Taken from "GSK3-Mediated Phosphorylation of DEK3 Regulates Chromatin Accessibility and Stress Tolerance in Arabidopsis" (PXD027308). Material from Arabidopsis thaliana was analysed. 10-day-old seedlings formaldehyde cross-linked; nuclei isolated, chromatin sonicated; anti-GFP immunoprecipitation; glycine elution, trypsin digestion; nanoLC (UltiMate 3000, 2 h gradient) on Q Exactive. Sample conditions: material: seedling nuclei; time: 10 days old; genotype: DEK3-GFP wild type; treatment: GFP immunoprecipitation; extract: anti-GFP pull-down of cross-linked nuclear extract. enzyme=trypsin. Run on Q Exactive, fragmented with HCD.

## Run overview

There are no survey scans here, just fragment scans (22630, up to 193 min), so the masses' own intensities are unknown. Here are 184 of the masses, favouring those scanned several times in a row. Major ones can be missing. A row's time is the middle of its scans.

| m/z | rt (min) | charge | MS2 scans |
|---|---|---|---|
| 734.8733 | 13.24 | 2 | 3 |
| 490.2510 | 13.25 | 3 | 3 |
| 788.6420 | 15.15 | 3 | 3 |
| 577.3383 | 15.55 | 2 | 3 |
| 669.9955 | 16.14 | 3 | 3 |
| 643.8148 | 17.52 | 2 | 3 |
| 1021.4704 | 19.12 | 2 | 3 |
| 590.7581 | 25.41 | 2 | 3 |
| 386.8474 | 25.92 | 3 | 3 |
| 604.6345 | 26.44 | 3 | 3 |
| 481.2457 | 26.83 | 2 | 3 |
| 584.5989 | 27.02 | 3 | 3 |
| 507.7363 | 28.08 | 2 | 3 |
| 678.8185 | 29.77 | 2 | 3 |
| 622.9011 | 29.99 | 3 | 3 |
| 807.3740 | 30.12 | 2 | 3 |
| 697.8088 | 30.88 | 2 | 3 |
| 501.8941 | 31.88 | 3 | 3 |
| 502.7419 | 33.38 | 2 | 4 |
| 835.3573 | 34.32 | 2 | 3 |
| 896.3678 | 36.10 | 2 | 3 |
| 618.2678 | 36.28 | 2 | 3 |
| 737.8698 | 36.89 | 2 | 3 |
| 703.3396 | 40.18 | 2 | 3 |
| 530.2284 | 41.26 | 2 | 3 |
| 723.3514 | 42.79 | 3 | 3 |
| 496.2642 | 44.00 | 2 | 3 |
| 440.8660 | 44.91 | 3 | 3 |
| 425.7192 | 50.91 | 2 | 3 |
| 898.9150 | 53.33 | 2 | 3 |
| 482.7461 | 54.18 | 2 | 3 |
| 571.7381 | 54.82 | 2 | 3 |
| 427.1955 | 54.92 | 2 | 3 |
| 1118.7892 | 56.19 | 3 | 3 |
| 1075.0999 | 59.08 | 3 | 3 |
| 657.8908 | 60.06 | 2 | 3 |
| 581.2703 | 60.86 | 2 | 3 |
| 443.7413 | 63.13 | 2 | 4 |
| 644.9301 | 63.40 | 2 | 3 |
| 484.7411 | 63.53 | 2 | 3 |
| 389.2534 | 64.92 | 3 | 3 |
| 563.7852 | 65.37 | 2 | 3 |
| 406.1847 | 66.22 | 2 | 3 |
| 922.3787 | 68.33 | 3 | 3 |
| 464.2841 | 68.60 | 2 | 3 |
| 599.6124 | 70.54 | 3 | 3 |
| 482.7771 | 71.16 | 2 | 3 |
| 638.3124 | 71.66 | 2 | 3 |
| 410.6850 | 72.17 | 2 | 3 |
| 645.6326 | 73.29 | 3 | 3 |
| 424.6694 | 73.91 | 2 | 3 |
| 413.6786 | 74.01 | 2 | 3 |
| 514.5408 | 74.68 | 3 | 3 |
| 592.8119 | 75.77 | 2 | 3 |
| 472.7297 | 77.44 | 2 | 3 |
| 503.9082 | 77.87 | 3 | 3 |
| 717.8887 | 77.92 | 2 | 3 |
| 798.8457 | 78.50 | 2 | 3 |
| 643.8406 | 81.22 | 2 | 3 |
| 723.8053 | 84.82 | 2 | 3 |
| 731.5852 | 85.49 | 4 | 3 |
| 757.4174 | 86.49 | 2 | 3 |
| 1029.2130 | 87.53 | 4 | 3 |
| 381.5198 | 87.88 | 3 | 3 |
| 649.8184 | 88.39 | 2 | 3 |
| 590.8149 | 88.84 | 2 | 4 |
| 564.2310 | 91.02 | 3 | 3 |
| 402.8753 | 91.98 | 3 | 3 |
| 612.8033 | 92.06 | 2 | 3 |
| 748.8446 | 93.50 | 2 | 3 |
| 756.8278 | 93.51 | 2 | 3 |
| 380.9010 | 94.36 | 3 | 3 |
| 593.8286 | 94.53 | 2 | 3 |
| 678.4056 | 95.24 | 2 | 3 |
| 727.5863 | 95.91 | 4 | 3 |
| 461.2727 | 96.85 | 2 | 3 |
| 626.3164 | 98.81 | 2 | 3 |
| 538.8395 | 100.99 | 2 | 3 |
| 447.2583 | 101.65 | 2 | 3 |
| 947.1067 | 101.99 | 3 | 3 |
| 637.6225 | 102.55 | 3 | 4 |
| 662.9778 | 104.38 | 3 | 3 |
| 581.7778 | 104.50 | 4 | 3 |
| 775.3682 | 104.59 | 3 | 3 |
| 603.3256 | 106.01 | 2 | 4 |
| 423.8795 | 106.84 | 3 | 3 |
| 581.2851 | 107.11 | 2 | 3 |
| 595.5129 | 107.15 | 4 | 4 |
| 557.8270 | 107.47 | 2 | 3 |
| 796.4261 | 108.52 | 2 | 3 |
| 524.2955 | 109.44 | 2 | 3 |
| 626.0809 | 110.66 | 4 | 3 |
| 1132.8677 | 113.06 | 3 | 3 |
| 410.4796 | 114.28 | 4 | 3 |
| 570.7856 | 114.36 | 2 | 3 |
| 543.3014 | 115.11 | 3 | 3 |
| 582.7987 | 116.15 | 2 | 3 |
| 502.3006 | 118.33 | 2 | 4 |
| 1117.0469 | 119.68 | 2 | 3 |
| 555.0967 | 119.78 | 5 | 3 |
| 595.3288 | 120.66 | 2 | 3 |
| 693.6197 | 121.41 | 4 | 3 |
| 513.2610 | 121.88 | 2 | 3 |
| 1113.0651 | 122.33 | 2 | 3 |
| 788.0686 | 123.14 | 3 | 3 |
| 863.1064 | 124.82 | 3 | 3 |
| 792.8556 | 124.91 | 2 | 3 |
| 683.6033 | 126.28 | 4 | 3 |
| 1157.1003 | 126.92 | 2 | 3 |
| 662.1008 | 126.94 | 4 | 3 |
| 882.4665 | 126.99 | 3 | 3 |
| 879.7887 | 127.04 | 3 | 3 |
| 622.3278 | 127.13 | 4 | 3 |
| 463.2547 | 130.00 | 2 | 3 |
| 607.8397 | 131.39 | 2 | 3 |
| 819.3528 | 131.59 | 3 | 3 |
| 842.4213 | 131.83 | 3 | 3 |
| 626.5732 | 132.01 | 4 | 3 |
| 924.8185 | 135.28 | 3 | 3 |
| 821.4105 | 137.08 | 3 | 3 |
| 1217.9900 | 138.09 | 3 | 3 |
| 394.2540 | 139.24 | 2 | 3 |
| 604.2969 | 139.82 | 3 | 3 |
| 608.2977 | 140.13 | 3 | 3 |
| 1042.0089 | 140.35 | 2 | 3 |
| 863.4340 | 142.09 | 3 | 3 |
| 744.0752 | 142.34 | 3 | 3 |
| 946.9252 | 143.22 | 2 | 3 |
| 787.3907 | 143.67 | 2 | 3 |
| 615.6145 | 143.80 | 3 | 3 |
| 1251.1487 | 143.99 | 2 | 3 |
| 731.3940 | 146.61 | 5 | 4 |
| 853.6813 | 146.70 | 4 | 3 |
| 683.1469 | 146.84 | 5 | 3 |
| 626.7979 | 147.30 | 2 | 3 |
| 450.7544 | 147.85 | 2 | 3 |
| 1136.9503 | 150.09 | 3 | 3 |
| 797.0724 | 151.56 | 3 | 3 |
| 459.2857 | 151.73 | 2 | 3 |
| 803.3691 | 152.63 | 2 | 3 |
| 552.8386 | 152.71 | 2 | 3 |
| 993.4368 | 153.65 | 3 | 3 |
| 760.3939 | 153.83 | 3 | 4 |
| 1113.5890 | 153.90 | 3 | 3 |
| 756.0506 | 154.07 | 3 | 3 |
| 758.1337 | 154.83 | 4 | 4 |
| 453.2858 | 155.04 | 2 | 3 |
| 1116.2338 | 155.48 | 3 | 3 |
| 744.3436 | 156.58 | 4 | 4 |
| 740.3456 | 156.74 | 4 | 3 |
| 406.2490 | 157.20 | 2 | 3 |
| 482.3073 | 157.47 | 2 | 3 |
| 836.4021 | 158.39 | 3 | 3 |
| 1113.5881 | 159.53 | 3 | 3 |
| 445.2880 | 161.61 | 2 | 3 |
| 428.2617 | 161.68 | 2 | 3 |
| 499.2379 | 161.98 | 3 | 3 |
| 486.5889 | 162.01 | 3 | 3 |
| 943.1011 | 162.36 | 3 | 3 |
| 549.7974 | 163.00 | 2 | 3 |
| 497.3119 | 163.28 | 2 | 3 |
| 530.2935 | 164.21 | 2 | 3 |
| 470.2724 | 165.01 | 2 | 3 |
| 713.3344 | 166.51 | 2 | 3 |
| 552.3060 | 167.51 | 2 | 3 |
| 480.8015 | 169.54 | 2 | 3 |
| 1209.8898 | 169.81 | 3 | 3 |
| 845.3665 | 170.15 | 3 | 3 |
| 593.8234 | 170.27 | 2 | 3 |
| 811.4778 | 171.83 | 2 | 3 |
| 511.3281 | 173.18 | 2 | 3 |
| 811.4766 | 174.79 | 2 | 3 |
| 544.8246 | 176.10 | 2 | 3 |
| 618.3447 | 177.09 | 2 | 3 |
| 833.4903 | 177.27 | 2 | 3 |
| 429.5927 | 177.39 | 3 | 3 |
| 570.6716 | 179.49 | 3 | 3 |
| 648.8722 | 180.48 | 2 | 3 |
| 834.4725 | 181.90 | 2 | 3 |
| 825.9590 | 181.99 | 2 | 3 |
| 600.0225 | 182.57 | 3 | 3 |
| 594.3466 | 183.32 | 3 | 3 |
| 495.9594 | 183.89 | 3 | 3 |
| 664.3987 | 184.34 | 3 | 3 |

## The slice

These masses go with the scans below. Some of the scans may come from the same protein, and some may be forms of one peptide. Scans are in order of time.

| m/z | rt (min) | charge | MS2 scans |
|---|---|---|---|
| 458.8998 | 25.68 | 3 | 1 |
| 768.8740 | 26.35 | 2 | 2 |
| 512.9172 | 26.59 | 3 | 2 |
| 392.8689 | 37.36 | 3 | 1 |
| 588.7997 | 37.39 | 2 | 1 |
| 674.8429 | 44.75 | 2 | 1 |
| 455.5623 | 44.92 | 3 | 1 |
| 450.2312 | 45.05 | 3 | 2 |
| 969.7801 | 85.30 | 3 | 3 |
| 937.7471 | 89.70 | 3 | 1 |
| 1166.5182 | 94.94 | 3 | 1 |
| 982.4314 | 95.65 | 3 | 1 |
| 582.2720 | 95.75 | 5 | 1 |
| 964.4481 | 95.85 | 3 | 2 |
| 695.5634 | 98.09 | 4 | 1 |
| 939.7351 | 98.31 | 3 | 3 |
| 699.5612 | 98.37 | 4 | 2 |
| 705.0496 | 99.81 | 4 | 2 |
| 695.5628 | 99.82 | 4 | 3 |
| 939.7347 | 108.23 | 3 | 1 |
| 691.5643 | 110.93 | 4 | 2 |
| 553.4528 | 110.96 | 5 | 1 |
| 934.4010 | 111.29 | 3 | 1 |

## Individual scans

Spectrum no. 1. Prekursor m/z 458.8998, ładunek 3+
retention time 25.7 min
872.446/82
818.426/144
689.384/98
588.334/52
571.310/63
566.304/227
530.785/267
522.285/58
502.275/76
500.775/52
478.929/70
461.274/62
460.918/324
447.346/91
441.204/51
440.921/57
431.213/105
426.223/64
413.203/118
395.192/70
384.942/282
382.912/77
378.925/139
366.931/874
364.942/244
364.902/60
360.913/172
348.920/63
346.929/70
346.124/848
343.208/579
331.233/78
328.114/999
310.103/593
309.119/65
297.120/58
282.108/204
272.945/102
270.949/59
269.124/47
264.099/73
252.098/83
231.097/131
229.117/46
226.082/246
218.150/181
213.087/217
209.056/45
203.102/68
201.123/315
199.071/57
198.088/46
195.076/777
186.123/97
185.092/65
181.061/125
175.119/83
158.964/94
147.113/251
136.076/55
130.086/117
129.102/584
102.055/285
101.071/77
Best match: ENAGGKETQELAK (0.99)
Source protein: DEK domain-containing chromatin-associated protein 3 (DEK3, Q9SUA1)
Fragment matches: y1 (147.113), y2 (218.150), y3 (331.233), y5 (588.334), y6 (689.384), y7 (818.426), y9 2+ (502.275), y10 2+ (530.785), y11 2+ (566.304), y1-H2O (129.102), y1-NH3 (130.086), y2-NH3 (201.123), y5-NH3 (571.310), b2-H2O (226.082), b3-H2O (297.120), a1 (102.055), imm(Q) (101.071)

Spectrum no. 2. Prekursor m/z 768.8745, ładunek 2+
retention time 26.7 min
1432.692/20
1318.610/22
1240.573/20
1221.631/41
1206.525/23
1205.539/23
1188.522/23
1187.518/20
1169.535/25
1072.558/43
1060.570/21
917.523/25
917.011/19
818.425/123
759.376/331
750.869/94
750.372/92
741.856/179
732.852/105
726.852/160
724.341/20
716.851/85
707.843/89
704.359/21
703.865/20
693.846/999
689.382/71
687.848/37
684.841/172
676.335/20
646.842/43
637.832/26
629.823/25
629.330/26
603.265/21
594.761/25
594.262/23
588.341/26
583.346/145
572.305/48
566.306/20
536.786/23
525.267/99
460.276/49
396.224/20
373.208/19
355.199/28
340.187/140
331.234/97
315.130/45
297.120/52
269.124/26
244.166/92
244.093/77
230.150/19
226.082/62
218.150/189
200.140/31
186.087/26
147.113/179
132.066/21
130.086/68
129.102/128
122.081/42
Relative to scan 1, this peptide measures about 162.06 Da heavier. Recurring here: scan 1's y1, y2, y3, y5, y6 and y7.
Best match: ENAGGK(+162.05)ETQELAK (0.85)
Source protein: DEK domain-containing chromatin-associated protein 3 (DEK3, Q9SUA1)
Fragment matches: y1 (147.113), y2 (218.150), y3 (331.234), y4 (460.276), y5 (588.341), y6 (689.382), y7 (818.425), y12 2+ (704.359), b2 (244.093), b3 (315.130), y1-H2O (129.102), y1-NH3 (130.086), y2-H2O (200.140), b2-H2O (226.082), b3-H2O (297.120), internal AGG (186.087)

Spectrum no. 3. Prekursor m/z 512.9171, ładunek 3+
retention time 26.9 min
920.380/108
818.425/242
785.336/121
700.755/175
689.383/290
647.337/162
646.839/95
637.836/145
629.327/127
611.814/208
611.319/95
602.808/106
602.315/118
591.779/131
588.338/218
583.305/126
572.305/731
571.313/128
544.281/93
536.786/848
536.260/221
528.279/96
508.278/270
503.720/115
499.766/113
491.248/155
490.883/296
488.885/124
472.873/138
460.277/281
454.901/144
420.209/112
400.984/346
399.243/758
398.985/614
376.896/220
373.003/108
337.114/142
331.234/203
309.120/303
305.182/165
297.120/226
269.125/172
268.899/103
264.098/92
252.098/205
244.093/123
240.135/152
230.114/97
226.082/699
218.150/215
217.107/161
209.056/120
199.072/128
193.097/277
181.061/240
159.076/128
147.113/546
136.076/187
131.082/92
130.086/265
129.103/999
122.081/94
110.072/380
The same neutral mass as scan 2, in a different charge state and at about the same time. The peaks in common include scan 2's b2, y1, y2, y3, y4, y5, y6 and y7.
Best match: ENAGGK(+162.05)ETQELAK (0.70)
Source protein: DEK domain-containing chromatin-associated protein 3 (DEK3, Q9SUA1), if the peptide is right
Fragment matches: y1 (147.113), y2 (218.150), y3 (331.234), y4 (460.277), y5 (588.338), y6 (689.383), y7 (818.425), y9 2+ (583.305), y10 2+ (611.814), y11 2+ (647.337), b2 (244.093), y1-H2O (129.103), y1-NH3 (130.086), y5-NH3 (571.313), y10-H2O 2+ (602.808), b2-H2O (226.082), b3-H2O (297.120)

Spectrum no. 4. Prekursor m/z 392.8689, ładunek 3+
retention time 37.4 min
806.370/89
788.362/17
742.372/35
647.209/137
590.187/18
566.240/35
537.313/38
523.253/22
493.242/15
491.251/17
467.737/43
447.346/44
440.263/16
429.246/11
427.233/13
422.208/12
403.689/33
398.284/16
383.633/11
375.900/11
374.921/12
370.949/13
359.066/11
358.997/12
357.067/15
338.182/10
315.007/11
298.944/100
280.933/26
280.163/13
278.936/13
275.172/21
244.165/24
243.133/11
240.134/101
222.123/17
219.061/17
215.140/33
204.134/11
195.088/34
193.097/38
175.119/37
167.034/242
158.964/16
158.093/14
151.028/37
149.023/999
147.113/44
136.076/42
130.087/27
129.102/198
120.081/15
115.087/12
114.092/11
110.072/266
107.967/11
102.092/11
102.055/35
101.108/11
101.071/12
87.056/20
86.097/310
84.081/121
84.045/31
Best match: LEKPSEAM(+15.99)AGK (0.98)
Source protein: DEK domain-containing chromatin-associated protein 3 (DEK3, Q9SUA1)
Fragment matches: y1 (147.113), y2 (204.134), y3 (275.172), y4 (422.208), y5 (493.242), y8 (806.370), y8 2+ (403.689), y9 2+ (467.737), b2 (243.133), y1-H2O (129.102), y1-NH3 (130.087), y5-CH4SO (429.246), y8-CH4SO (742.372), y8-H2O (788.362), y10-H2O 2+ (523.253), a2 (215.140), imm(E-H2O) (84.045), imm(K-NH3) (84.081), imm(L/I) (86.097), imm(K) (101.108), imm(E) (102.055)

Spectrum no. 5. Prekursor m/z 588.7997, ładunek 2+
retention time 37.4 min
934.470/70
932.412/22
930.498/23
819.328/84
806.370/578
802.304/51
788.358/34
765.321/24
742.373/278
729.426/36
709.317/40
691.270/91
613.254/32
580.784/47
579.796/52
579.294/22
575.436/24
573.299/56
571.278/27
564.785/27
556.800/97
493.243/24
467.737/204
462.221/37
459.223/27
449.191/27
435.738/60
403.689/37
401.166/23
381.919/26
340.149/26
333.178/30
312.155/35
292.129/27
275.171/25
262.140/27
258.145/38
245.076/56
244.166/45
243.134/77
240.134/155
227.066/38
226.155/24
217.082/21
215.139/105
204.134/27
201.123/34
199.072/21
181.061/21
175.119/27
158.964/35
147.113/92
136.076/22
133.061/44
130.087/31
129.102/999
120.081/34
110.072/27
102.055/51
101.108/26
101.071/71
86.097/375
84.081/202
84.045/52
Same neutral mass as scan 4, in a different charge state and at about the same time. The peaks in common include that scan's b2, y1, y2, y3, y5, y8, y8 2+ and y9 2+.
Best match: LEKPSEAM(+15.99)AGK (0.99)
Source protein: DEK domain-containing chromatin-associated protein 3 (DEK3, Q9SUA1)
Fragment matches: y1 (147.113), y2 (204.134), y3 (275.171), y5 (493.243), y7 (709.317), y8 (806.370), y8 2+ (403.689), y9 (934.470), y9 2+ (467.737), b2 (243.134), y1-H2O (129.102), y1-NH3 (130.087), y3-NH3 (258.145), y8-CH4SO (742.373), y8-H2O (788.358), y9-CH4SO 2+ (435.738), y9-NH3 2+ (459.223), a2 (215.139), prec-CH4SO 2+ (556.800), prec-H2O 2+ (579.796), imm(E-H2O) (84.045), imm(K-NH3) (84.081), imm(L/I) (86.097), imm(K) (101.108), imm(E) (102.055)

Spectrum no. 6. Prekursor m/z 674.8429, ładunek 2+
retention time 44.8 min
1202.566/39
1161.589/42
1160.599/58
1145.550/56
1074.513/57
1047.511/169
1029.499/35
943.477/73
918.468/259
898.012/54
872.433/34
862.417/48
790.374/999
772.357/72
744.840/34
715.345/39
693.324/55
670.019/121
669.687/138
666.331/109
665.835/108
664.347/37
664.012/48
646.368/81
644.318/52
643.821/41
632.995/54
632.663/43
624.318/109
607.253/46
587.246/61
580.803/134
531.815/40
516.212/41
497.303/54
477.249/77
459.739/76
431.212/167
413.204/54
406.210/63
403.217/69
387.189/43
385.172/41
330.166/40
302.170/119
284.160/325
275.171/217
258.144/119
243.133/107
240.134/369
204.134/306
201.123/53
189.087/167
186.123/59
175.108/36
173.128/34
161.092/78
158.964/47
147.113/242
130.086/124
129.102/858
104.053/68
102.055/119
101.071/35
Relative to scan 4, the neutral mass is about 172.09 Da heavier. Recurring here: scan 4's y1, y2 and y3.
Best match: TSLEKPSEAMAGK (0.99)
Source protein: DEK domain-containing chromatin-associated protein 3 (DEK3, Q9SUA1)
Fragment matches: y1 (147.113), y2 (204.134), y3 (275.171), y4 (406.210), y5 (477.249), y7 (693.324), y8 (790.374), y9 (918.468), y9 2+ (459.739), y10 (1047.511), y11 (1160.599), y11 2+ (580.803), y12 2+ (624.318), b2 (189.087), b3 (302.170), b4 (431.212), b8 (872.433), b9 (943.477), b10 (1074.513), b11 (1145.550), b12 (1202.566), y1-H2O (129.102), y1-NH3 (130.086), y2-H2O (186.123), y3-NH3 (258.144), y8-H2O (772.357), y10-H2O (1029.499), b3-H2O (284.160), b4-H2O (413.204), a2 (161.092), a4 (403.217), prec-H2O 2+ (665.835), prec-NH3 2+ (666.331), internal SL-CO (173.128), internal SL (201.123), internal LE (243.133), internal SLE (330.166), internal PSEA (385.172), internal PSEAM (516.212), internal PSEAMA (587.246), imm(E) (102.055), imm(M) (104.053)

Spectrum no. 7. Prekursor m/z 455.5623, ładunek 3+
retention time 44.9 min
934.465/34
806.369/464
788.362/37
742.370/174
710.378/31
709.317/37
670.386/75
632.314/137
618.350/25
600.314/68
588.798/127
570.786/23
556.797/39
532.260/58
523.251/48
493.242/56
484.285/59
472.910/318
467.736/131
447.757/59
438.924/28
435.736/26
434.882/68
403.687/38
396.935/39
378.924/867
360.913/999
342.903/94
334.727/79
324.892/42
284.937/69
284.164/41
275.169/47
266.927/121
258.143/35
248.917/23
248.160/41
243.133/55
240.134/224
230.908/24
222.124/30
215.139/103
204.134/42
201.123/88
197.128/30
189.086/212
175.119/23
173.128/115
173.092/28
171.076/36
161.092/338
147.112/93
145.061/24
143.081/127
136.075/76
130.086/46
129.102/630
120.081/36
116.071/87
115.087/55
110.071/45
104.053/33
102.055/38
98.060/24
Relative to scan 6, the neutral mass is about 15.99 Da heavier. Recurring here: scan 6's b2, y1, y2 and y3. Shifted by that mass, divided by the ion's charge: scan 6's y5 to 493.242, y7 to 709.317, y8 to 806.369, y9 to 934.465, y9 2+ to 467.736.
Best match: TSLEKPSEAM(+15.99)AGK (0.99)
Source protein: DEK domain-containing chromatin-associated protein 3 (DEK3, Q9SUA1)
Fragment matches: y1 (147.112), y2 (204.134), y3 (275.169), y5 (493.242), y7 (709.317), y8 (806.369), y8 2+ (403.687), y9 (934.465), y9 2+ (467.736), y10 2+ (532.260), y11 2+ (588.798), y12 2+ (632.314), b2 (189.086), y1-H2O (129.102), y1-NH3 (130.086), y3-NH3 (258.143), y8-CH4SO (742.370), y8-H2O (788.362), y9-CH4SO 2+ (435.736), y10-H2O 2+ (523.251), y11-CH4SO 2+ (556.797), y12-CH4SO 2+ (600.314), b2-H2O (171.076), a2 (161.092), imm(E) (102.055), imm(M) (104.053)

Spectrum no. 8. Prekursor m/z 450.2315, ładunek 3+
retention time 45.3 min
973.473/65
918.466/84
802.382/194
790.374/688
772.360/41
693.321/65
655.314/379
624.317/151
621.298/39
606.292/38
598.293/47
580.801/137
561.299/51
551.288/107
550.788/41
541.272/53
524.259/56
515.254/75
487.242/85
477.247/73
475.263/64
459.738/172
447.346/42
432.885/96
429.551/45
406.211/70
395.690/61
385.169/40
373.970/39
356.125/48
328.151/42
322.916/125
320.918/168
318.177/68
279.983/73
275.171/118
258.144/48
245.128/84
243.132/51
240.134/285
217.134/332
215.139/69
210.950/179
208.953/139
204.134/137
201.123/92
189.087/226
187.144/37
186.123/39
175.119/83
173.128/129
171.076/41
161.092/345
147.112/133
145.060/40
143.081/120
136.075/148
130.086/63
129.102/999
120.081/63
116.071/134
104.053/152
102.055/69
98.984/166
Same neutral mass as scan 6, in a different charge state. Recurring here: scan 6's y4, y5, y7, y8, y9, y9 2+, y11 2+ and y12 2+.
Best match: TSLEKPSEAMAGK (0.99)
Source protein: DEK domain-containing chromatin-associated protein 3 (DEK3, Q9SUA1)
Fragment matches: y1 (147.112), y2 (204.134), y3 (275.171), y4 (406.211), y5 (477.247), y6 (606.292), y7 (693.321), y8 (790.374), y8 2+ (395.690), y9 (918.466), y9 2+ (459.738), y10 2+ (524.259), y11 2+ (580.801), y12 2+ (624.317), b2 (189.087), y1-H2O (129.102), y1-NH3 (130.086), y2-H2O (186.123), y3-NH3 (258.144), y8-H2O (772.360), y10-H2O 2+ (515.254), b2-H2O (171.076), a2 (161.092), internal PSEA (385.169), imm(E) (102.055), imm(M) (104.053)

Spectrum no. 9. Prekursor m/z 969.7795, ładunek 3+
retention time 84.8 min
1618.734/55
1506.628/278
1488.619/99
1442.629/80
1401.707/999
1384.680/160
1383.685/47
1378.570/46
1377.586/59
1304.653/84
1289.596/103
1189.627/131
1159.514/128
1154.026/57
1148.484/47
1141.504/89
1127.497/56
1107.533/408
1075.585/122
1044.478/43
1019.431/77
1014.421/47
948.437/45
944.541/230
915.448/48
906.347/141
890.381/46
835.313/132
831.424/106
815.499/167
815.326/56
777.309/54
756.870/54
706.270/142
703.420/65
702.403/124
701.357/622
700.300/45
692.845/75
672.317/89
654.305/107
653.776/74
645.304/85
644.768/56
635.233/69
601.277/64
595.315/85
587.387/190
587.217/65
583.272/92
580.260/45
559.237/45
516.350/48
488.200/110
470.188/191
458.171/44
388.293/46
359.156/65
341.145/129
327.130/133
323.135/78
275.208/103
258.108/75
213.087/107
Best match: ETQELAKDEDM(+15.99)AEPDNMEIDAQIKK (0.99)
Source protein: DEK domain-containing chromatin-associated protein 3 (DEK3, Q9SUA1)
Fragment matches: y2 (275.208), y3 (388.293), y4 (516.350), y5 (587.387), y7 (815.499), y8 (944.541), y9 (1075.585), y10 (1189.627), y10 2+ (595.315), y11 (1304.653), y12 (1401.707), y12 2+ (701.357), y20 2+ (1154.026), b3 (359.156), b4 (488.200), b5 (601.277), b6 (672.317), b8 (915.448), b9 (1044.478), b10 (1159.514), b10 2+ (580.260), b11 2+ (653.776), b12 (1377.586), b13 (1506.628), y12-H2O (1383.685), y12-NH3 (1384.680), y12-NH3 2+ (692.845), y13-H2O 2+ (756.870), b2-H2O (213.087), b3-H2O (341.145), b4-H2O (470.188), b5-H2O (583.272), b6-H2O (654.305), b10-H2O (1141.504), b11-H2O 2+ (644.768), b13-CH4SO (1442.629), b13-H2O (1488.619), internal QE (258.108), internal PDN (327.130), internal PDNM (458.171), internal PDNME (587.217), internal PDNMEI (700.300)

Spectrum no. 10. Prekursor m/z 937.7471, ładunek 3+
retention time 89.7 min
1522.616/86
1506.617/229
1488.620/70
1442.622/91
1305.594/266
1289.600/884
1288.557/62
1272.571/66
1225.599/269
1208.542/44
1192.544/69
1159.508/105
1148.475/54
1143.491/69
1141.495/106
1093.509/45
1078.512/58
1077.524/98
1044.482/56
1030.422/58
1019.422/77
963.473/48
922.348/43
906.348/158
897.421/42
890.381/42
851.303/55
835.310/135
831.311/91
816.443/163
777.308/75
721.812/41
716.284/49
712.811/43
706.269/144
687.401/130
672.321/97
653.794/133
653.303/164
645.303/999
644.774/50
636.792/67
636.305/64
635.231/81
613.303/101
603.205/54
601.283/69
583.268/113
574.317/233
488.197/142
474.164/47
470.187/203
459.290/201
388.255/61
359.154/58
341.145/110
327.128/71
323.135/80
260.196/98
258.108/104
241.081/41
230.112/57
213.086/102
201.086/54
Against scan 9, the neutral mass is about 96.10 Da lighter. Shared peaks include that scan's b3, b4, b5, b6, b9, b10 and b13. Moved by the same mass, divided by the ion's charge: that scan's y10 to 1093.509 (y9 here), y11 to 1208.542 (y10 here), y12 to 1305.594 (y11 here), y12 2+ to 653.303 (y11 2+ here).
Best match: ETQELAKDEDM(+15.99)AEPDNM(+31.99)EIDAQIK (0.85)
Source protein: DEK domain-containing chromatin-associated protein 3 (DEK3, Q9SUA1)
Fragment matches: y2 (260.196), y3 (388.255), y4 (459.290), y5 (574.317), y6 (687.401), y7 (816.443), y9 (1093.509), y10 (1208.542), y11 (1305.594), y11 2+ (653.303), b3 (359.154), b4 (488.197), b5 (601.283), b6 (672.321), b9 (1044.482), b10 (1159.508), b13 (1506.617), b2-H2O (213.086), b3-H2O (341.145), b4-H2O (470.187), b5-H2O (583.268), b8-H2O (897.421), b10-H2O (1141.495), b11-H2O 2+ (644.774), b13-CH4SO (1442.622), b13-H2O (1488.620), internal PDN (327.128)

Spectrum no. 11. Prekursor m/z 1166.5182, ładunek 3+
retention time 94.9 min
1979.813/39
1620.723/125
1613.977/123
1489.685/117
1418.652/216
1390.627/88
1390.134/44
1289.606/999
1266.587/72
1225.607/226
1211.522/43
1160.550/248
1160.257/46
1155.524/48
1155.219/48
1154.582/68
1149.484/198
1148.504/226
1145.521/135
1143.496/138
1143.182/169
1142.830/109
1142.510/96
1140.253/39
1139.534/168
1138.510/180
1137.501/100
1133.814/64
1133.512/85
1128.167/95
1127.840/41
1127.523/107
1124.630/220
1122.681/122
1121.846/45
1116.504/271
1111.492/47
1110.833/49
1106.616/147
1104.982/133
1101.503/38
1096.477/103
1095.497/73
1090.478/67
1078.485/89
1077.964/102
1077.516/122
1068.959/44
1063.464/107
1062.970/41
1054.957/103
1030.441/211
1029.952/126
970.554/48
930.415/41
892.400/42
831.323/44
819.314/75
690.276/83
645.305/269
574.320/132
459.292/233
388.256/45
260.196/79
Best match: ENAGGK(+162.05)ETQELAKDEDMAEPDNM(+15.99)EIDAQIK (0.30); or ENAGGKETQELAK(+162.05)DEDMAEPDNM(+15.99)EIDAQIK (0.05)
The doubt is over which residue is modified.
Source protein: DEK domain-containing chromatin-associated protein 3 (DEK3, Q9SUA1), if the peptide is right
Fragment matches (best match): y2 (260.196), y3 (388.256), y4 (459.292), y5 (574.320), y9 (1077.516), y11 (1289.606), y11 2+ (645.305), y12 (1418.652), y13 (1489.685), y14 (1620.723), y17 (1979.813), y24 2+ (1390.134), b12 (1390.627), b19 2+ (1104.982), y11-CH4SO (1225.607), y20-H2O 2+ (1137.501), b7-NH3 (831.323), b16-H2O 2+ (930.415), b19-NH3 2+ (1096.477)

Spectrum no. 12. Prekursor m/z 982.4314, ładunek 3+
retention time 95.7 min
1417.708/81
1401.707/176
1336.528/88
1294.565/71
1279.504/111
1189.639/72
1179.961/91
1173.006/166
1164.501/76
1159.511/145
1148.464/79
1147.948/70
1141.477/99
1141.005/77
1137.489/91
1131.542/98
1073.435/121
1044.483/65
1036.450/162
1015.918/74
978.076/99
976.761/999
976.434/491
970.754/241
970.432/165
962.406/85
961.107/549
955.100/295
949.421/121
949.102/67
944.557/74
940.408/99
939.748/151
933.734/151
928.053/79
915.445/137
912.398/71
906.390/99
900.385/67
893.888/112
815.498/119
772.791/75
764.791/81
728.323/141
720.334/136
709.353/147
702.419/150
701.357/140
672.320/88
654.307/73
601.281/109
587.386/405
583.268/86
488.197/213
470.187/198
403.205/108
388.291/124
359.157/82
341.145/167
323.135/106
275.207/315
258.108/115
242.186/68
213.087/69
Relative to scan 9, this peptide measures about 37.96 Da heavier. Shared peaks include that scan's b10, y2, y3, y5, y7, y10, y12 and y12 2+. Moved by the same mass, divided by the ion's charge: that scan's y20 2+ to 1173.006.
Best match: ETQELAKDEDM(+15.99)AEPDNMEIDAQIKK + a potassium ion in place of a proton (+37.956 Da) (site open) (0.85)
Source protein: DEK domain-containing chromatin-associated protein 3 (DEK3, Q9SUA1)
Fragment matches: y2 (275.207), y3 (388.291), y5 (587.386), y6 (702.419), y7 (815.498), y10 (1189.639), y12 (1401.707), y12 2+ (701.357), y15 2+ (893.888), y17 2+ (1015.918), y18 2+ (1073.435), y19 2+ (1137.489), y20 2+ (1173.006), b3 (359.157), b4 (488.197), b5 (601.281), b6 (672.320), b8 (915.445), b9 (1044.483), b10 (1159.511), b13 2+ (772.791), b20 2+ (1179.961), b22 2+ (1279.504), y20-CH4SO 2+ (1141.005), y20-NH3 2+ (1164.501), b2-H2O (213.087), b3-H2O (341.145), b4-H2O (470.187), b5-H2O (583.268), b6-H2O (654.307), prec-H2O 3+ (976.434), prec-NH3 3+ (976.761), internal IK (242.186), internal QE (258.108)

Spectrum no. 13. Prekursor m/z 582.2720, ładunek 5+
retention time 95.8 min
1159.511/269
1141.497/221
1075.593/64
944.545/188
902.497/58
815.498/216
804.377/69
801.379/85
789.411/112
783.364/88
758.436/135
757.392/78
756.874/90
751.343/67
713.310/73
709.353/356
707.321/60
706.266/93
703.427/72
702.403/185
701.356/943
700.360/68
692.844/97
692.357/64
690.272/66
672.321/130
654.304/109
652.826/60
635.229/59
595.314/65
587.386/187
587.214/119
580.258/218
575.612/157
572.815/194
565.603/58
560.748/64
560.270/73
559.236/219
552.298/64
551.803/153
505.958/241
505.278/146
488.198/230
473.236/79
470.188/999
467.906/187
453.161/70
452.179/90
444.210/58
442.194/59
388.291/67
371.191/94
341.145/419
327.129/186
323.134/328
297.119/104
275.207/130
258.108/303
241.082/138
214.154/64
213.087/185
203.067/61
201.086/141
Same neutral mass as scan 9, in a different charge state, but 11 min later. The peaks in common include scan 9's b10 2+, y2, y3, y5, y7, y8, y10 2+ and y12 2+.
Best match: ETQELAKDEDM(+15.99)AEPDNMEIDAQIKK (0.98)
Source protein: DEK domain-containing chromatin-associated protein 3 (DEK3, Q9SUA1)
Fragment matches: y2 (275.207), y3 (388.291), y5 (587.386), y7 (815.498), y8 (944.545), y10 2+ (595.314), y11 2+ (652.826), y12 2+ (701.356), y12 3+ (467.906), b4 (488.198), b6 (672.321), b10 (1159.511), b10 2+ (580.258), y12-NH3 2+ (692.844), y13-H2O 2+ (756.874), b2-H2O (213.087), b3-H2O (341.145), b4-H2O (470.188), b6-H2O (654.304), b10-H2O (1141.497), internal AE (201.086), internal QE (258.108), internal PDN (327.129), internal QEL (371.191), internal AKDE (444.210), internal PDNME (587.214)

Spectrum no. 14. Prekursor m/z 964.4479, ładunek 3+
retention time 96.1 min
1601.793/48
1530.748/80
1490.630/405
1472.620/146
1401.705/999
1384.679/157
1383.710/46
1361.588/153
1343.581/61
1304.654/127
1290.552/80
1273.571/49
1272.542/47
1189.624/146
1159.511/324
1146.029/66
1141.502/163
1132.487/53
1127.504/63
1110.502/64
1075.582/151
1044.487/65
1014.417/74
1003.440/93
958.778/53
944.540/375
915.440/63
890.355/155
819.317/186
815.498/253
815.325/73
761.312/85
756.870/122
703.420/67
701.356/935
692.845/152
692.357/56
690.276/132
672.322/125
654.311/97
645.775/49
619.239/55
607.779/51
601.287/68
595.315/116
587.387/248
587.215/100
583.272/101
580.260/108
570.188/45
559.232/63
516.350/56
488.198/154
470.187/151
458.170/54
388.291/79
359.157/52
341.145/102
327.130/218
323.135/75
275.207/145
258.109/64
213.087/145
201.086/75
Compared with scan 9, this peptide measures about 15.99 Da lighter. The peaks in common include that scan's y7, y8, y9, y10, y10 2+, y11, y12 and y12 2+. Moved by the same mass, divided by the ion's charge: scan 9's b11 2+ to 645.775, b12 to 1361.588, b13 to 1490.630, y20 2+ to 1146.029.
Best match: ETQELAKDEDMAEPDNMEIDAQIKK (0.99)
Source protein: DEK domain-containing chromatin-associated protein 3 (DEK3, Q9SUA1)
Fragment matches: y2 (275.207), y3 (388.291), y4 (516.350), y5 (587.387), y7 (815.498), y8 (944.540), y9 (1075.582), y10 (1189.624), y10 2+ (595.315), y11 (1304.654), y12 (1401.705), y12 2+ (701.356), y13 (1530.748), y14 (1601.793), y19 2+ (1110.502), y20 2+ (1146.029), b3 (359.157), b4 (488.198), b5 (601.287), b6 (672.322), b8 (915.440), b9 (1044.487), b10 (1159.511), b10 2+ (580.260), b11 (1290.552), b11 2+ (645.775), b12 (1361.588), b13 (1490.630), y12-NH3 (1384.679), y12-H2O 2+ (692.357), y12-NH3 2+ (692.845), y13-H2O 2+ (756.870), b2-H2O (213.087), b3-H2O (341.145), b4-H2O (470.187), b5-H2O (583.272), b6-H2O (654.311), b10-H2O (1141.502), b11-H2O (1272.542), b12-H2O (1343.581), b13-H2O (1472.620), prec-NH3 3+ (958.778), internal AE (201.086), internal QE (258.109), internal PDN (327.130), internal PDNM (458.170), internal PDNME (587.215)

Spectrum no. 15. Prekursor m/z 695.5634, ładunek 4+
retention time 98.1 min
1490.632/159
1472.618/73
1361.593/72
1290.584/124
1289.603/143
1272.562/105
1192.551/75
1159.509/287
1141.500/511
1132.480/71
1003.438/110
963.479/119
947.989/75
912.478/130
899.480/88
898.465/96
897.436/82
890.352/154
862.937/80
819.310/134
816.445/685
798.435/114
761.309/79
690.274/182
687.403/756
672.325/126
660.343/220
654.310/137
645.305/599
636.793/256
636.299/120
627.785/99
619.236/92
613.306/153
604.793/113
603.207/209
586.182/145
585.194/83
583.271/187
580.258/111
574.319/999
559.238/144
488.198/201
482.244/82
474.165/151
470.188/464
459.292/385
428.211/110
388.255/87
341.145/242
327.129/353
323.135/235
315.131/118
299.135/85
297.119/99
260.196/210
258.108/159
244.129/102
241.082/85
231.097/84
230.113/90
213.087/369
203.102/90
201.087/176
Relative to scan 10, this peptide measures about 31.99 Da lighter. Shared peaks include scan 10's b6, b10, y2, y3, y4, y5, y6 and y7.
Best match: ETQELAKDEDMAEPDNM(+15.99)EIDAQIK (0.99)
Source protein: DEK domain-containing chromatin-associated protein 3 (DEK3, Q9SUA1)
Fragment matches: y2 (260.196), y3 (388.255), y4 (459.292), y5 (574.319), y6 (687.403), y7 (816.445), y8 (963.479), y8 2+ (482.244), y10 (1192.551), y11 (1289.603), y11 2+ (645.305), b2 (231.097), b4 (488.198), b6 (672.325), b10 (1159.509), b10 2+ (580.258), b12 (1361.593), b13 (1490.632), y7-H2O (798.435), y8-CH4SO (899.480), y11-CH4SO 2+ (613.306), y11-H2O 2+ (636.299), y11-NH3 2+ (636.793), b2-H2O (213.087), b3-H2O (341.145), b4-H2O (470.188), b5-H2O (583.271), b6-H2O (654.310), b8-H2O (897.436), b10-H2O (1141.500), b13-H2O (1472.618), a2 (203.102), internal AE (201.087), internal TQ (230.113), internal KD (244.129), internal QE (258.108), internal DAQ (315.131), internal PDN (327.129), internal IDAQ (428.211), internal PDNM(+15.99) (474.165), internal PDNM(+15.99)E (603.207)

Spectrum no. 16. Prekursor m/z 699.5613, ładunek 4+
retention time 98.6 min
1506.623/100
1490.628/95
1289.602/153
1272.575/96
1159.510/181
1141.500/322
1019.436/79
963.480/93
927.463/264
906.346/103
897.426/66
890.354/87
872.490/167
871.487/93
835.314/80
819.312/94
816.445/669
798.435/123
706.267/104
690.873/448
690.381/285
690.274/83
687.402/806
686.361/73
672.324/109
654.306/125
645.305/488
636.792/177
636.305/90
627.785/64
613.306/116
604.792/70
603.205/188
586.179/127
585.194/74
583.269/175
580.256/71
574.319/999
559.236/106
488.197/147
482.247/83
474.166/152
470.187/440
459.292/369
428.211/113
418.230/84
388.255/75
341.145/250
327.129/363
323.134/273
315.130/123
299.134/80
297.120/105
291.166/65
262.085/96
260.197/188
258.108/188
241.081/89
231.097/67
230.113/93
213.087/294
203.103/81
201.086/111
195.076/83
Against scan 15, the neutral mass is about 15.99 Da heavier. Shared peaks include scan 15's y4, y5, y6, y7, y8, y8 2+, y11 and y11 2+. Moved by the same mass: that scan's b13 to 1506.623.
Best match: ETQELAKDEDM(+15.99)AEPDNM(+15.99)EIDAQIK (0.99)
Source protein: DEK domain-containing chromatin-associated protein 3 (DEK3, Q9SUA1)
Fragment matches: y2 (260.197), y3 (388.255), y4 (459.292), y5 (574.319), y6 (687.402), y7 (816.445), y8 (963.480), y8 2+ (482.247), y11 (1289.602), y11 2+ (645.305), b2 (231.097), b4 (488.197), b6 (672.324), b10 (1159.510), b10 2+ (580.256), b13 (1506.623), y7-H2O (798.435), y11-NH3 (1272.575), y11-CH4SO 2+ (613.306), y11-H2O 2+ (636.305), y11-NH3 2+ (636.792), b2-H2O (213.087), b3-H2O (341.145), b4-H2O (470.187), b5-H2O (583.269), b6-H2O (654.306), b8-H2O (897.426), b10-H2O (1141.500), a2 (203.103), internal AE (201.086), internal TQ (230.113), internal QE (258.108), internal NM(+15.99) (262.085), internal DAQ (315.130), internal PDN (327.129), internal IDAQ (428.211), internal PDNM(+15.99) (474.166), internal PDNM(+15.99)E (603.205)

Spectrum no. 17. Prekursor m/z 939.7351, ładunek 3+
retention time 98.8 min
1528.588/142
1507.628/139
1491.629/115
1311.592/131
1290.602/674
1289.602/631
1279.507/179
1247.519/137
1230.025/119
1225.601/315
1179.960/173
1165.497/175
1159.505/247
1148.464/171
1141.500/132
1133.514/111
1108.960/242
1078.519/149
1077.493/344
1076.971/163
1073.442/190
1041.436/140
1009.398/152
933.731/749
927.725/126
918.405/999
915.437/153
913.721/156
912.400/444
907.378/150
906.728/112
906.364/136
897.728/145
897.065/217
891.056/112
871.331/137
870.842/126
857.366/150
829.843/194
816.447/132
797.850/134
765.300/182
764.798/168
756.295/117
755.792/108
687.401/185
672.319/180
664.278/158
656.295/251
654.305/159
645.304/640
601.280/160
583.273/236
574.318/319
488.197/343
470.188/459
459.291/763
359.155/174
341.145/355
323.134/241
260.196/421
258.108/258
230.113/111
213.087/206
Compared with scan 16, this peptide measures about 21.97 Da heavier. The peaks in common include scan 16's b10, y2, y4, y5, y6, y7, y11 and y11 2+. Shifted by that mass: scan 16's b13 to 1528.588.
Best match: ETQELAKDEDMAEPDNM(+15.99)EIDAQIK with a potassium ion in place of a proton (+37.956 Da); the site is not settled (0.90)
Source protein: DEK domain-containing chromatin-associated protein 3 (DEK3, Q9SUA1)
Fragment matches: y2 (260.196), y4 (459.291), y5 (574.318), y6 (687.401), y7 (816.447), y11 (1289.602), y11 2+ (645.304), y14 2+ (829.843), y17 2+ (1009.398), y18 2+ (1073.442), y19 2+ (1108.960), y20 2+ (1165.497), y21 2+ (1230.025), b3 (359.155), b4 (488.197), b5 (601.280), b6 (672.319), b8 (915.437), b10 (1159.505), b13 (1528.588), b13 2+ (764.798), b15 2+ (870.842), b20 2+ (1179.960), b22 2+ (1279.507), y11-CH4SO (1225.601), y18-CH4SO 2+ (1041.436), b2-H2O (213.087), b3-H2O (341.145), b4-H2O (470.188), b5-H2O (583.273), b6-H2O (654.305), b10-H2O (1141.500), b13-H2O 2+ (755.792), b13-NH3 2+ (756.295), prec-CH4SO 3+ (918.405), prec-H2O 3+ (933.731), internal TQ (230.113), internal QE (258.108), b13 2+ iso1 (765.300), y11 iso1 (1290.602)

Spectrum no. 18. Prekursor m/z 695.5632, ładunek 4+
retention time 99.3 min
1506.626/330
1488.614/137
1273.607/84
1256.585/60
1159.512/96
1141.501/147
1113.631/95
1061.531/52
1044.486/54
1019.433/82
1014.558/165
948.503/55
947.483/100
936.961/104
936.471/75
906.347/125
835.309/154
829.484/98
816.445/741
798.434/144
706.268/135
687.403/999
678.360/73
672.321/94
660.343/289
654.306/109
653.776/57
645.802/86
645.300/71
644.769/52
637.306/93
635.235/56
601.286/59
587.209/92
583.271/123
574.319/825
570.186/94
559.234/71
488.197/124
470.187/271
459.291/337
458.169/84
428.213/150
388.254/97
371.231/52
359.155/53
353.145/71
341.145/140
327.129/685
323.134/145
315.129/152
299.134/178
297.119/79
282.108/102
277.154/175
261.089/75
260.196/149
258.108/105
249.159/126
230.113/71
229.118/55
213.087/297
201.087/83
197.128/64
Same precursor as scan 15. A modification may sit on another residue here, which would move the fragments between the two sites. Recurring here: scan 15's b6, b10, y2, y3, y4, y5, y6 and y7.
Best match: ETQELAKDEDM(+15.99)AEPDNMEIDAQIK (0.99)
Source protein: DEK domain-containing chromatin-associated protein 3 (DEK3, Q9SUA1)
Fragment matches: y2 (260.196), y3 (388.254), y4 (459.291), y5 (574.319), y6 (687.403), y7 (816.445), y8 (947.483), y9 (1061.531), y11 (1273.607), y11 2+ (637.306), b3 (359.155), b4 (488.197), b5 (601.286), b6 (672.321), b9 (1044.486), b10 (1159.512), b11 2+ (653.776), b13 (1506.626), y3-NH3 (371.231), y7-H2O (798.434), y11-NH3 (1256.585), b2-H2O (213.087), b3-H2O (341.145), b4-H2O (470.187), b5-H2O (583.271), b6-H2O (654.306), b10-H2O (1141.501), b11-H2O 2+ (644.769), b13-H2O (1488.614), internal AE (201.087), internal ID (229.118), internal TQ (230.113), internal QE (258.108), internal ME (261.089), internal DAQ (315.129), internal PDN (327.129), internal IDAQ (428.213), internal PDNM (458.169), internal PDNME (587.209)

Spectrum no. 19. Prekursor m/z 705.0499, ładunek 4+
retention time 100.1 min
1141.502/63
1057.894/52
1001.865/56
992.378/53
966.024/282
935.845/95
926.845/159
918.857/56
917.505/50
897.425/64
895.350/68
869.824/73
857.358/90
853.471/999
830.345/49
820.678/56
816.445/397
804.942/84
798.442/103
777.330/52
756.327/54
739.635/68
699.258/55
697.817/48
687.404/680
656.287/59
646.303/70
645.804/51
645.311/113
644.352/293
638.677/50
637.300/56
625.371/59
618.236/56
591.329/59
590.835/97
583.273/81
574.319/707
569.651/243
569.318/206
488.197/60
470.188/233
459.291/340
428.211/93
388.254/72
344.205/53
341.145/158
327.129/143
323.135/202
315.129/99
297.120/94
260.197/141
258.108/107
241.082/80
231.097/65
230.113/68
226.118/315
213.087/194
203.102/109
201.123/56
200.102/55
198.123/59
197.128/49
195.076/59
Relative to scan 16, the neutral mass is about 21.95 Da heavier. Recurring here: that scan's b2, b4, y2, y3, y4, y5, y6 and y7. Shifted by that mass, divided by the ion's charge: that scan's y11 2+ to 656.287.
Best match: ETQELAKDEDM(+15.99)AEPDNMEIDAQIK with a calcium ion in place of two protons (+37.947 Da) (unlocalised) (0.85)
Source protein: DEK domain-containing chromatin-associated protein 3 (DEK3, Q9SUA1)
Fragment matches: y2 (260.197), y3 (388.254), y4 (459.291), y5 (574.319), y6 (687.404), y6 2+ (344.205), y7 (816.445), y11 2+ (656.287), y13 2+ (756.327), y19 3+ (739.635), y20 3+ (777.330), b2 (231.097), b4 (488.197), b16 2+ (935.845), y7-H2O (798.442), b2-H2O (213.087), b3-H2O (341.145), b4-H2O (470.188), b5-H2O (583.273), b8-H2O (897.425), b10-H2O (1141.502), b15-H2O 2+ (869.824), b16-H2O 2+ (926.845), a2 (203.102), internal AQ (200.102), internal TQ (230.113), internal QE (258.108), internal DAQ (315.129), internal IDAQ (428.211)

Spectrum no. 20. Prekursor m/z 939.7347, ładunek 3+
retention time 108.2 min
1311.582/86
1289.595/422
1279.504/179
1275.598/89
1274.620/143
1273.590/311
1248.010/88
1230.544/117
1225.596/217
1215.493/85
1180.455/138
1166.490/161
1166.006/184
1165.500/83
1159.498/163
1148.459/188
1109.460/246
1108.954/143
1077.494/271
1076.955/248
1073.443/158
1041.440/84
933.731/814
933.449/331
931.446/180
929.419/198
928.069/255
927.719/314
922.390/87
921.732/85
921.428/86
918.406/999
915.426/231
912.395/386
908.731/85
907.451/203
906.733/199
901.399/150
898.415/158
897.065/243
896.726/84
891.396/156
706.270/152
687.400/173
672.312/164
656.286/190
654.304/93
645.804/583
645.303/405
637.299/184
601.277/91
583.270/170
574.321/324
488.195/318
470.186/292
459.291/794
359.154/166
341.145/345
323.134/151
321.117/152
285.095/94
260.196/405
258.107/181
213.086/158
Same precursor as scan 17, but 9 min later. The peaks in common include scan 17's y4, y5, y6, y11, y11 2+, y18 2+, y19 2+ and y20 2+.
Best match: ETQELAKDEDMAEPDNM(+15.99)EIDAQIK + a potassium ion in place of a proton (+37.956 Da) (site open) (0.85)
Source protein: DEK domain-containing chromatin-associated protein 3 (DEK3, Q9SUA1)
Fragment matches: y2 (260.196), y4 (459.291), y5 (574.321), y6 (687.400), y11 (1289.595), y11 2+ (645.303), y18 2+ (1073.443), y19 2+ (1108.954), y20 2+ (1165.500), b3 (359.154), b4 (488.195), b5 (601.277), b6 (672.312), b8 (915.426), b10 (1159.498), b21 2+ (1215.493), b22 2+ (1279.504), y11-CH4SO (1225.596), y18-CH4SO 2+ (1041.440), y19-CH4SO 2+ (1076.955), b2-H2O (213.086), b3-H2O (341.145), b4-H2O (470.186), b5-H2O (583.270), b6-H2O (654.304), b8-NH3 (898.415), prec-H2O 3+ (933.731), internal QE (258.107), y11 2+ iso1 (645.804), y19 2+ iso1 (1109.460), y20 2+ iso1 (1166.006)

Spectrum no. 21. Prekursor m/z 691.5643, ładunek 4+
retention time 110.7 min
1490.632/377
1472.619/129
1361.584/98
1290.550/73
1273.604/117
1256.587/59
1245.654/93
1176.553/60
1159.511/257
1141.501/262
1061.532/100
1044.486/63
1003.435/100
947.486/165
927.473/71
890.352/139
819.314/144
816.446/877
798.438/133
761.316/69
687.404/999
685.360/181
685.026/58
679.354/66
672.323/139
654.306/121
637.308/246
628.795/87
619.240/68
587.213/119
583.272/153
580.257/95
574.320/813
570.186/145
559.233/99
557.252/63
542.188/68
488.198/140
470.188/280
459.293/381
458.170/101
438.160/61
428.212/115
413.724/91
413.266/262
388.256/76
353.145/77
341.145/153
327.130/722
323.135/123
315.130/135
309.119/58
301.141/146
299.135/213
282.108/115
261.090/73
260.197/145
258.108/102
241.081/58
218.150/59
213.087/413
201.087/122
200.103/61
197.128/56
Against scan 18, the neutral mass is about 16.00 Da lighter. Recurring here: scan 18's y4, y5, y6, y7, y8, y9, y11 and y11 2+. Moved by the same mass: scan 18's b13 to 1490.632.
Best match: ETQELAKDEDMAEPDNMEIDAQIK (0.99)
Source protein: DEK domain-containing chromatin-associated protein 3 (DEK3, Q9SUA1)
Fragment matches: y2 (260.197), y3 (388.256), y4 (459.293), y5 (574.320), y6 (687.404), y7 (816.446), y8 (947.486), y9 (1061.532), y10 (1176.553), y11 (1273.604), y11 2+ (637.308), b4 (488.198), b6 (672.323), b9 (1044.486), b10 (1159.511), b10 2+ (580.257), b11 (1290.550), b12 (1361.584), b13 (1490.632), y7-H2O (798.438), y11-NH3 (1256.587), y11-NH3 2+ (628.795), b2-H2O (213.087), b3-H2O (341.145), b4-H2O (470.188), b5-H2O (583.272), b6-H2O (654.306), b10-H2O (1141.501), b13-H2O (1472.619), internal AQ (200.103), internal AE (201.087), internal QE (258.108), internal ME (261.090), internal DAQ (315.130), internal PDN (327.130), internal IDAQ (428.212), internal PDNM (458.170), internal PDNME (587.213)

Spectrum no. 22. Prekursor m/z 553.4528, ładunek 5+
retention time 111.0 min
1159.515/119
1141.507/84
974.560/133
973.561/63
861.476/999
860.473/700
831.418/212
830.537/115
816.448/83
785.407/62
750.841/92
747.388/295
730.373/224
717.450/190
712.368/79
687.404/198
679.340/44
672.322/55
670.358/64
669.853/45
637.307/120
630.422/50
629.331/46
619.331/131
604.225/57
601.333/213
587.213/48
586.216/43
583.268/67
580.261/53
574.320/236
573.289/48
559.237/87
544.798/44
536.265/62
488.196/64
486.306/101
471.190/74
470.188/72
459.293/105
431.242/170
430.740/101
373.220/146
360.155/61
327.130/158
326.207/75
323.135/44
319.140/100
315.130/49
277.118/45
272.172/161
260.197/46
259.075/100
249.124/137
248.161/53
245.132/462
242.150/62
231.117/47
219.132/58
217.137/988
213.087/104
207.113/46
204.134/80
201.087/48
The same neutral mass as scan 21, in a different charge state and at about the same time. Recurring here: that scan's b10, b10 2+, y2, y4, y5, y6, y7 and y11 2+.
Best match: ETQELAKDEDMAEPDNMEIDAQIK (0.90)
Source protein: DEK domain-containing chromatin-associated protein 3 (DEK3, Q9SUA1)
Fragment matches: y2 (260.197), y4 (459.293), y5 (574.320), y6 (687.404), y7 (816.448), y11 2+ (637.307), b4 (488.196), b6 (672.322), b10 (1159.515), b10 2+ (580.261), b2-H2O (213.087), b4-H2O (470.188), b5-H2O (583.268), b10-H2O (1141.507)

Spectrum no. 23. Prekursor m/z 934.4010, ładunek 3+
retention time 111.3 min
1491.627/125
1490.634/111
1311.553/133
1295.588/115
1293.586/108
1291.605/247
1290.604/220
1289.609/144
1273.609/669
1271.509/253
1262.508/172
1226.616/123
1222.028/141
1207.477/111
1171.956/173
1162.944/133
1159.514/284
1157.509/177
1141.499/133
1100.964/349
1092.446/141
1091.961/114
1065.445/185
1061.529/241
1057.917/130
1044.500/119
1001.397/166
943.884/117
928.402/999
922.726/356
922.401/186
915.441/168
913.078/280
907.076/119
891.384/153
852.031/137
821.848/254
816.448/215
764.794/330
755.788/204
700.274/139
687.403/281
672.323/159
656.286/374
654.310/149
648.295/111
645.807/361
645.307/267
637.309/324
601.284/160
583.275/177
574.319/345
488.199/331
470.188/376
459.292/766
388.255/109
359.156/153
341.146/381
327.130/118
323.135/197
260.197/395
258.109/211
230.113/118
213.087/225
Relative to scan 20, this peptide measures about 16.00 Da lighter. The peaks in common include that scan's b5, b6, b8, b10, y2, y4, y5 and y6. Shifted by that mass, divided by the ion's charge: scan 20's b21 2+ to 1207.477, b22 2+ to 1271.509, y11 to 1273.609, y11 2+ to 637.309, y18 2+ to 1065.445.
Best match: ETQELAKDEDMAEPDNMEIDAQIK with a potassium ion in place of a proton (+37.956 Da) (unlocalised) (0.90)
Source protein: DEK domain-containing chromatin-associated protein 3 (DEK3, Q9SUA1)
Fragment matches: y2 (260.197), y3 (388.255), y4 (459.292), y5 (574.319), y6 (687.403), y7 (816.448), y9 (1061.529), y11 (1273.609), y11 2+ (637.309), y14 2+ (821.848), y16 2+ (943.884), y17 2+ (1001.397), y18 2+ (1065.445), y19 2+ (1100.964), y20 2+ (1157.509), y21 2+ (1222.028), y23 3+ (891.384), b3 (359.156), b4 (488.199), b5 (601.284), b6 (672.323), b8 (915.441), b10 (1159.514), b13 2+ (764.794), b20 2+ (1171.956), b21 2+ (1207.477), b22 2+ (1271.509), y19-H2O 2+ (1091.961), y19-NH3 2+ (1092.446), b2-H2O (213.087), b3-H2O (341.146), b4-H2O (470.188), b5-H2O (583.275), b6-H2O (654.310), b10-H2O (1141.499), b13-H2O 2+ (755.788), b20-H2O 2+ (1162.944), b22-H2O 2+ (1262.508), prec-H2O 3+ (928.402), internal TQ (230.113), internal QE (258.109), internal PDN (327.130)

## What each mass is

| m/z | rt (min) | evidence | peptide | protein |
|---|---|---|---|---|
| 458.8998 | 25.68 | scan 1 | ENAGGKETQELAK | DEK3 |
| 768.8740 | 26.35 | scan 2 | ENAGGK(+162.05)ETQELAK | DEK3 |
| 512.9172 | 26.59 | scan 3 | ENAGGK(+162.05)ETQELAK (uncertain) | DEK3, if the peptide is right |
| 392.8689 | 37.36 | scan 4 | LEKPSEAM(+15.99)AGK | DEK3 |
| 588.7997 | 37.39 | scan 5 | LEKPSEAM(+15.99)AGK | DEK3 |
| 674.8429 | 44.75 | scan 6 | TSLEKPSEAMAGK | DEK3 |
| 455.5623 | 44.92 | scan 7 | TSLEKPSEAM(+15.99)AGK | DEK3 |
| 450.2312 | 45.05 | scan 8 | TSLEKPSEAMAGK | DEK3 |
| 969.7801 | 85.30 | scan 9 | ETQELAKDEDM(+15.99)AEPDNMEIDAQIKK | DEK3 |
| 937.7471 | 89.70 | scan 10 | ETQELAKDEDM(+15.99)AEPDNM(+31.99)EIDAQIK | DEK3 |
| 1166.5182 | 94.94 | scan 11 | ENAGGK(+162.05)ETQELAKDEDMAEPDNM(+15.99)EIDAQIK (only a guess) | DEK3, if the peptide is right |
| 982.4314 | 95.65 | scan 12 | ETQELAKDEDM(+15.99)AEPDNMEIDAQIKK with a potassium ion in place of a proton (+37.956 Da) (unlocalised) | DEK3 |
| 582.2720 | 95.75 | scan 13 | ETQELAKDEDM(+15.99)AEPDNMEIDAQIKK | DEK3 |
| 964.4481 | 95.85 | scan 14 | ETQELAKDEDMAEPDNMEIDAQIKK | DEK3 |
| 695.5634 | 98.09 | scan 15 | ETQELAKDEDMAEPDNM(+15.99)EIDAQIK | DEK3 |
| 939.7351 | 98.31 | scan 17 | ETQELAKDEDMAEPDNM(+15.99)EIDAQIK plus a potassium ion in place of a proton (+37.956 Da), site not determined | DEK3 |
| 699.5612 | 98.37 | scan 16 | ETQELAKDEDM(+15.99)AEPDNM(+15.99)EIDAQIK | DEK3 |
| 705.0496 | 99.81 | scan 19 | ETQELAKDEDM(+15.99)AEPDNMEIDAQIK and a calcium ion in place of two protons (+37.947 Da), position not fixed by the fragments | DEK3 |
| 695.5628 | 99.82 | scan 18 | ETQELAKDEDM(+15.99)AEPDNMEIDAQIK | DEK3 |
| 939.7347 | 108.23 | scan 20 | ETQELAKDEDMAEPDNM(+15.99)EIDAQIK and a potassium ion in place of a proton (+37.956 Da), position not fixed by the fragments | DEK3 |
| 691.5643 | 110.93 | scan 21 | ETQELAKDEDMAEPDNMEIDAQIK | DEK3 |
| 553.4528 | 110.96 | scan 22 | ETQELAKDEDMAEPDNMEIDAQIK | DEK3 |
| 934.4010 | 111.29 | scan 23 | ETQELAKDEDMAEPDNMEIDAQIK with a potassium ion in place of a proton (+37.956 Da) (unlocalised) | DEK3 |

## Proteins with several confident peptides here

- Scans 1, 2, 4, 5, 6, 7, 8, 9, 10, 12, 13, 14, 15, 16, 17, 18, 19, 20, 21, 22 and 23: 5 peptides of DEK domain-containing chromatin-associated protein 3 (DEK3, Q9SUA1). These scans cover residues 17-60 of its 763 residues. Scans 3 and 11 may belong here too.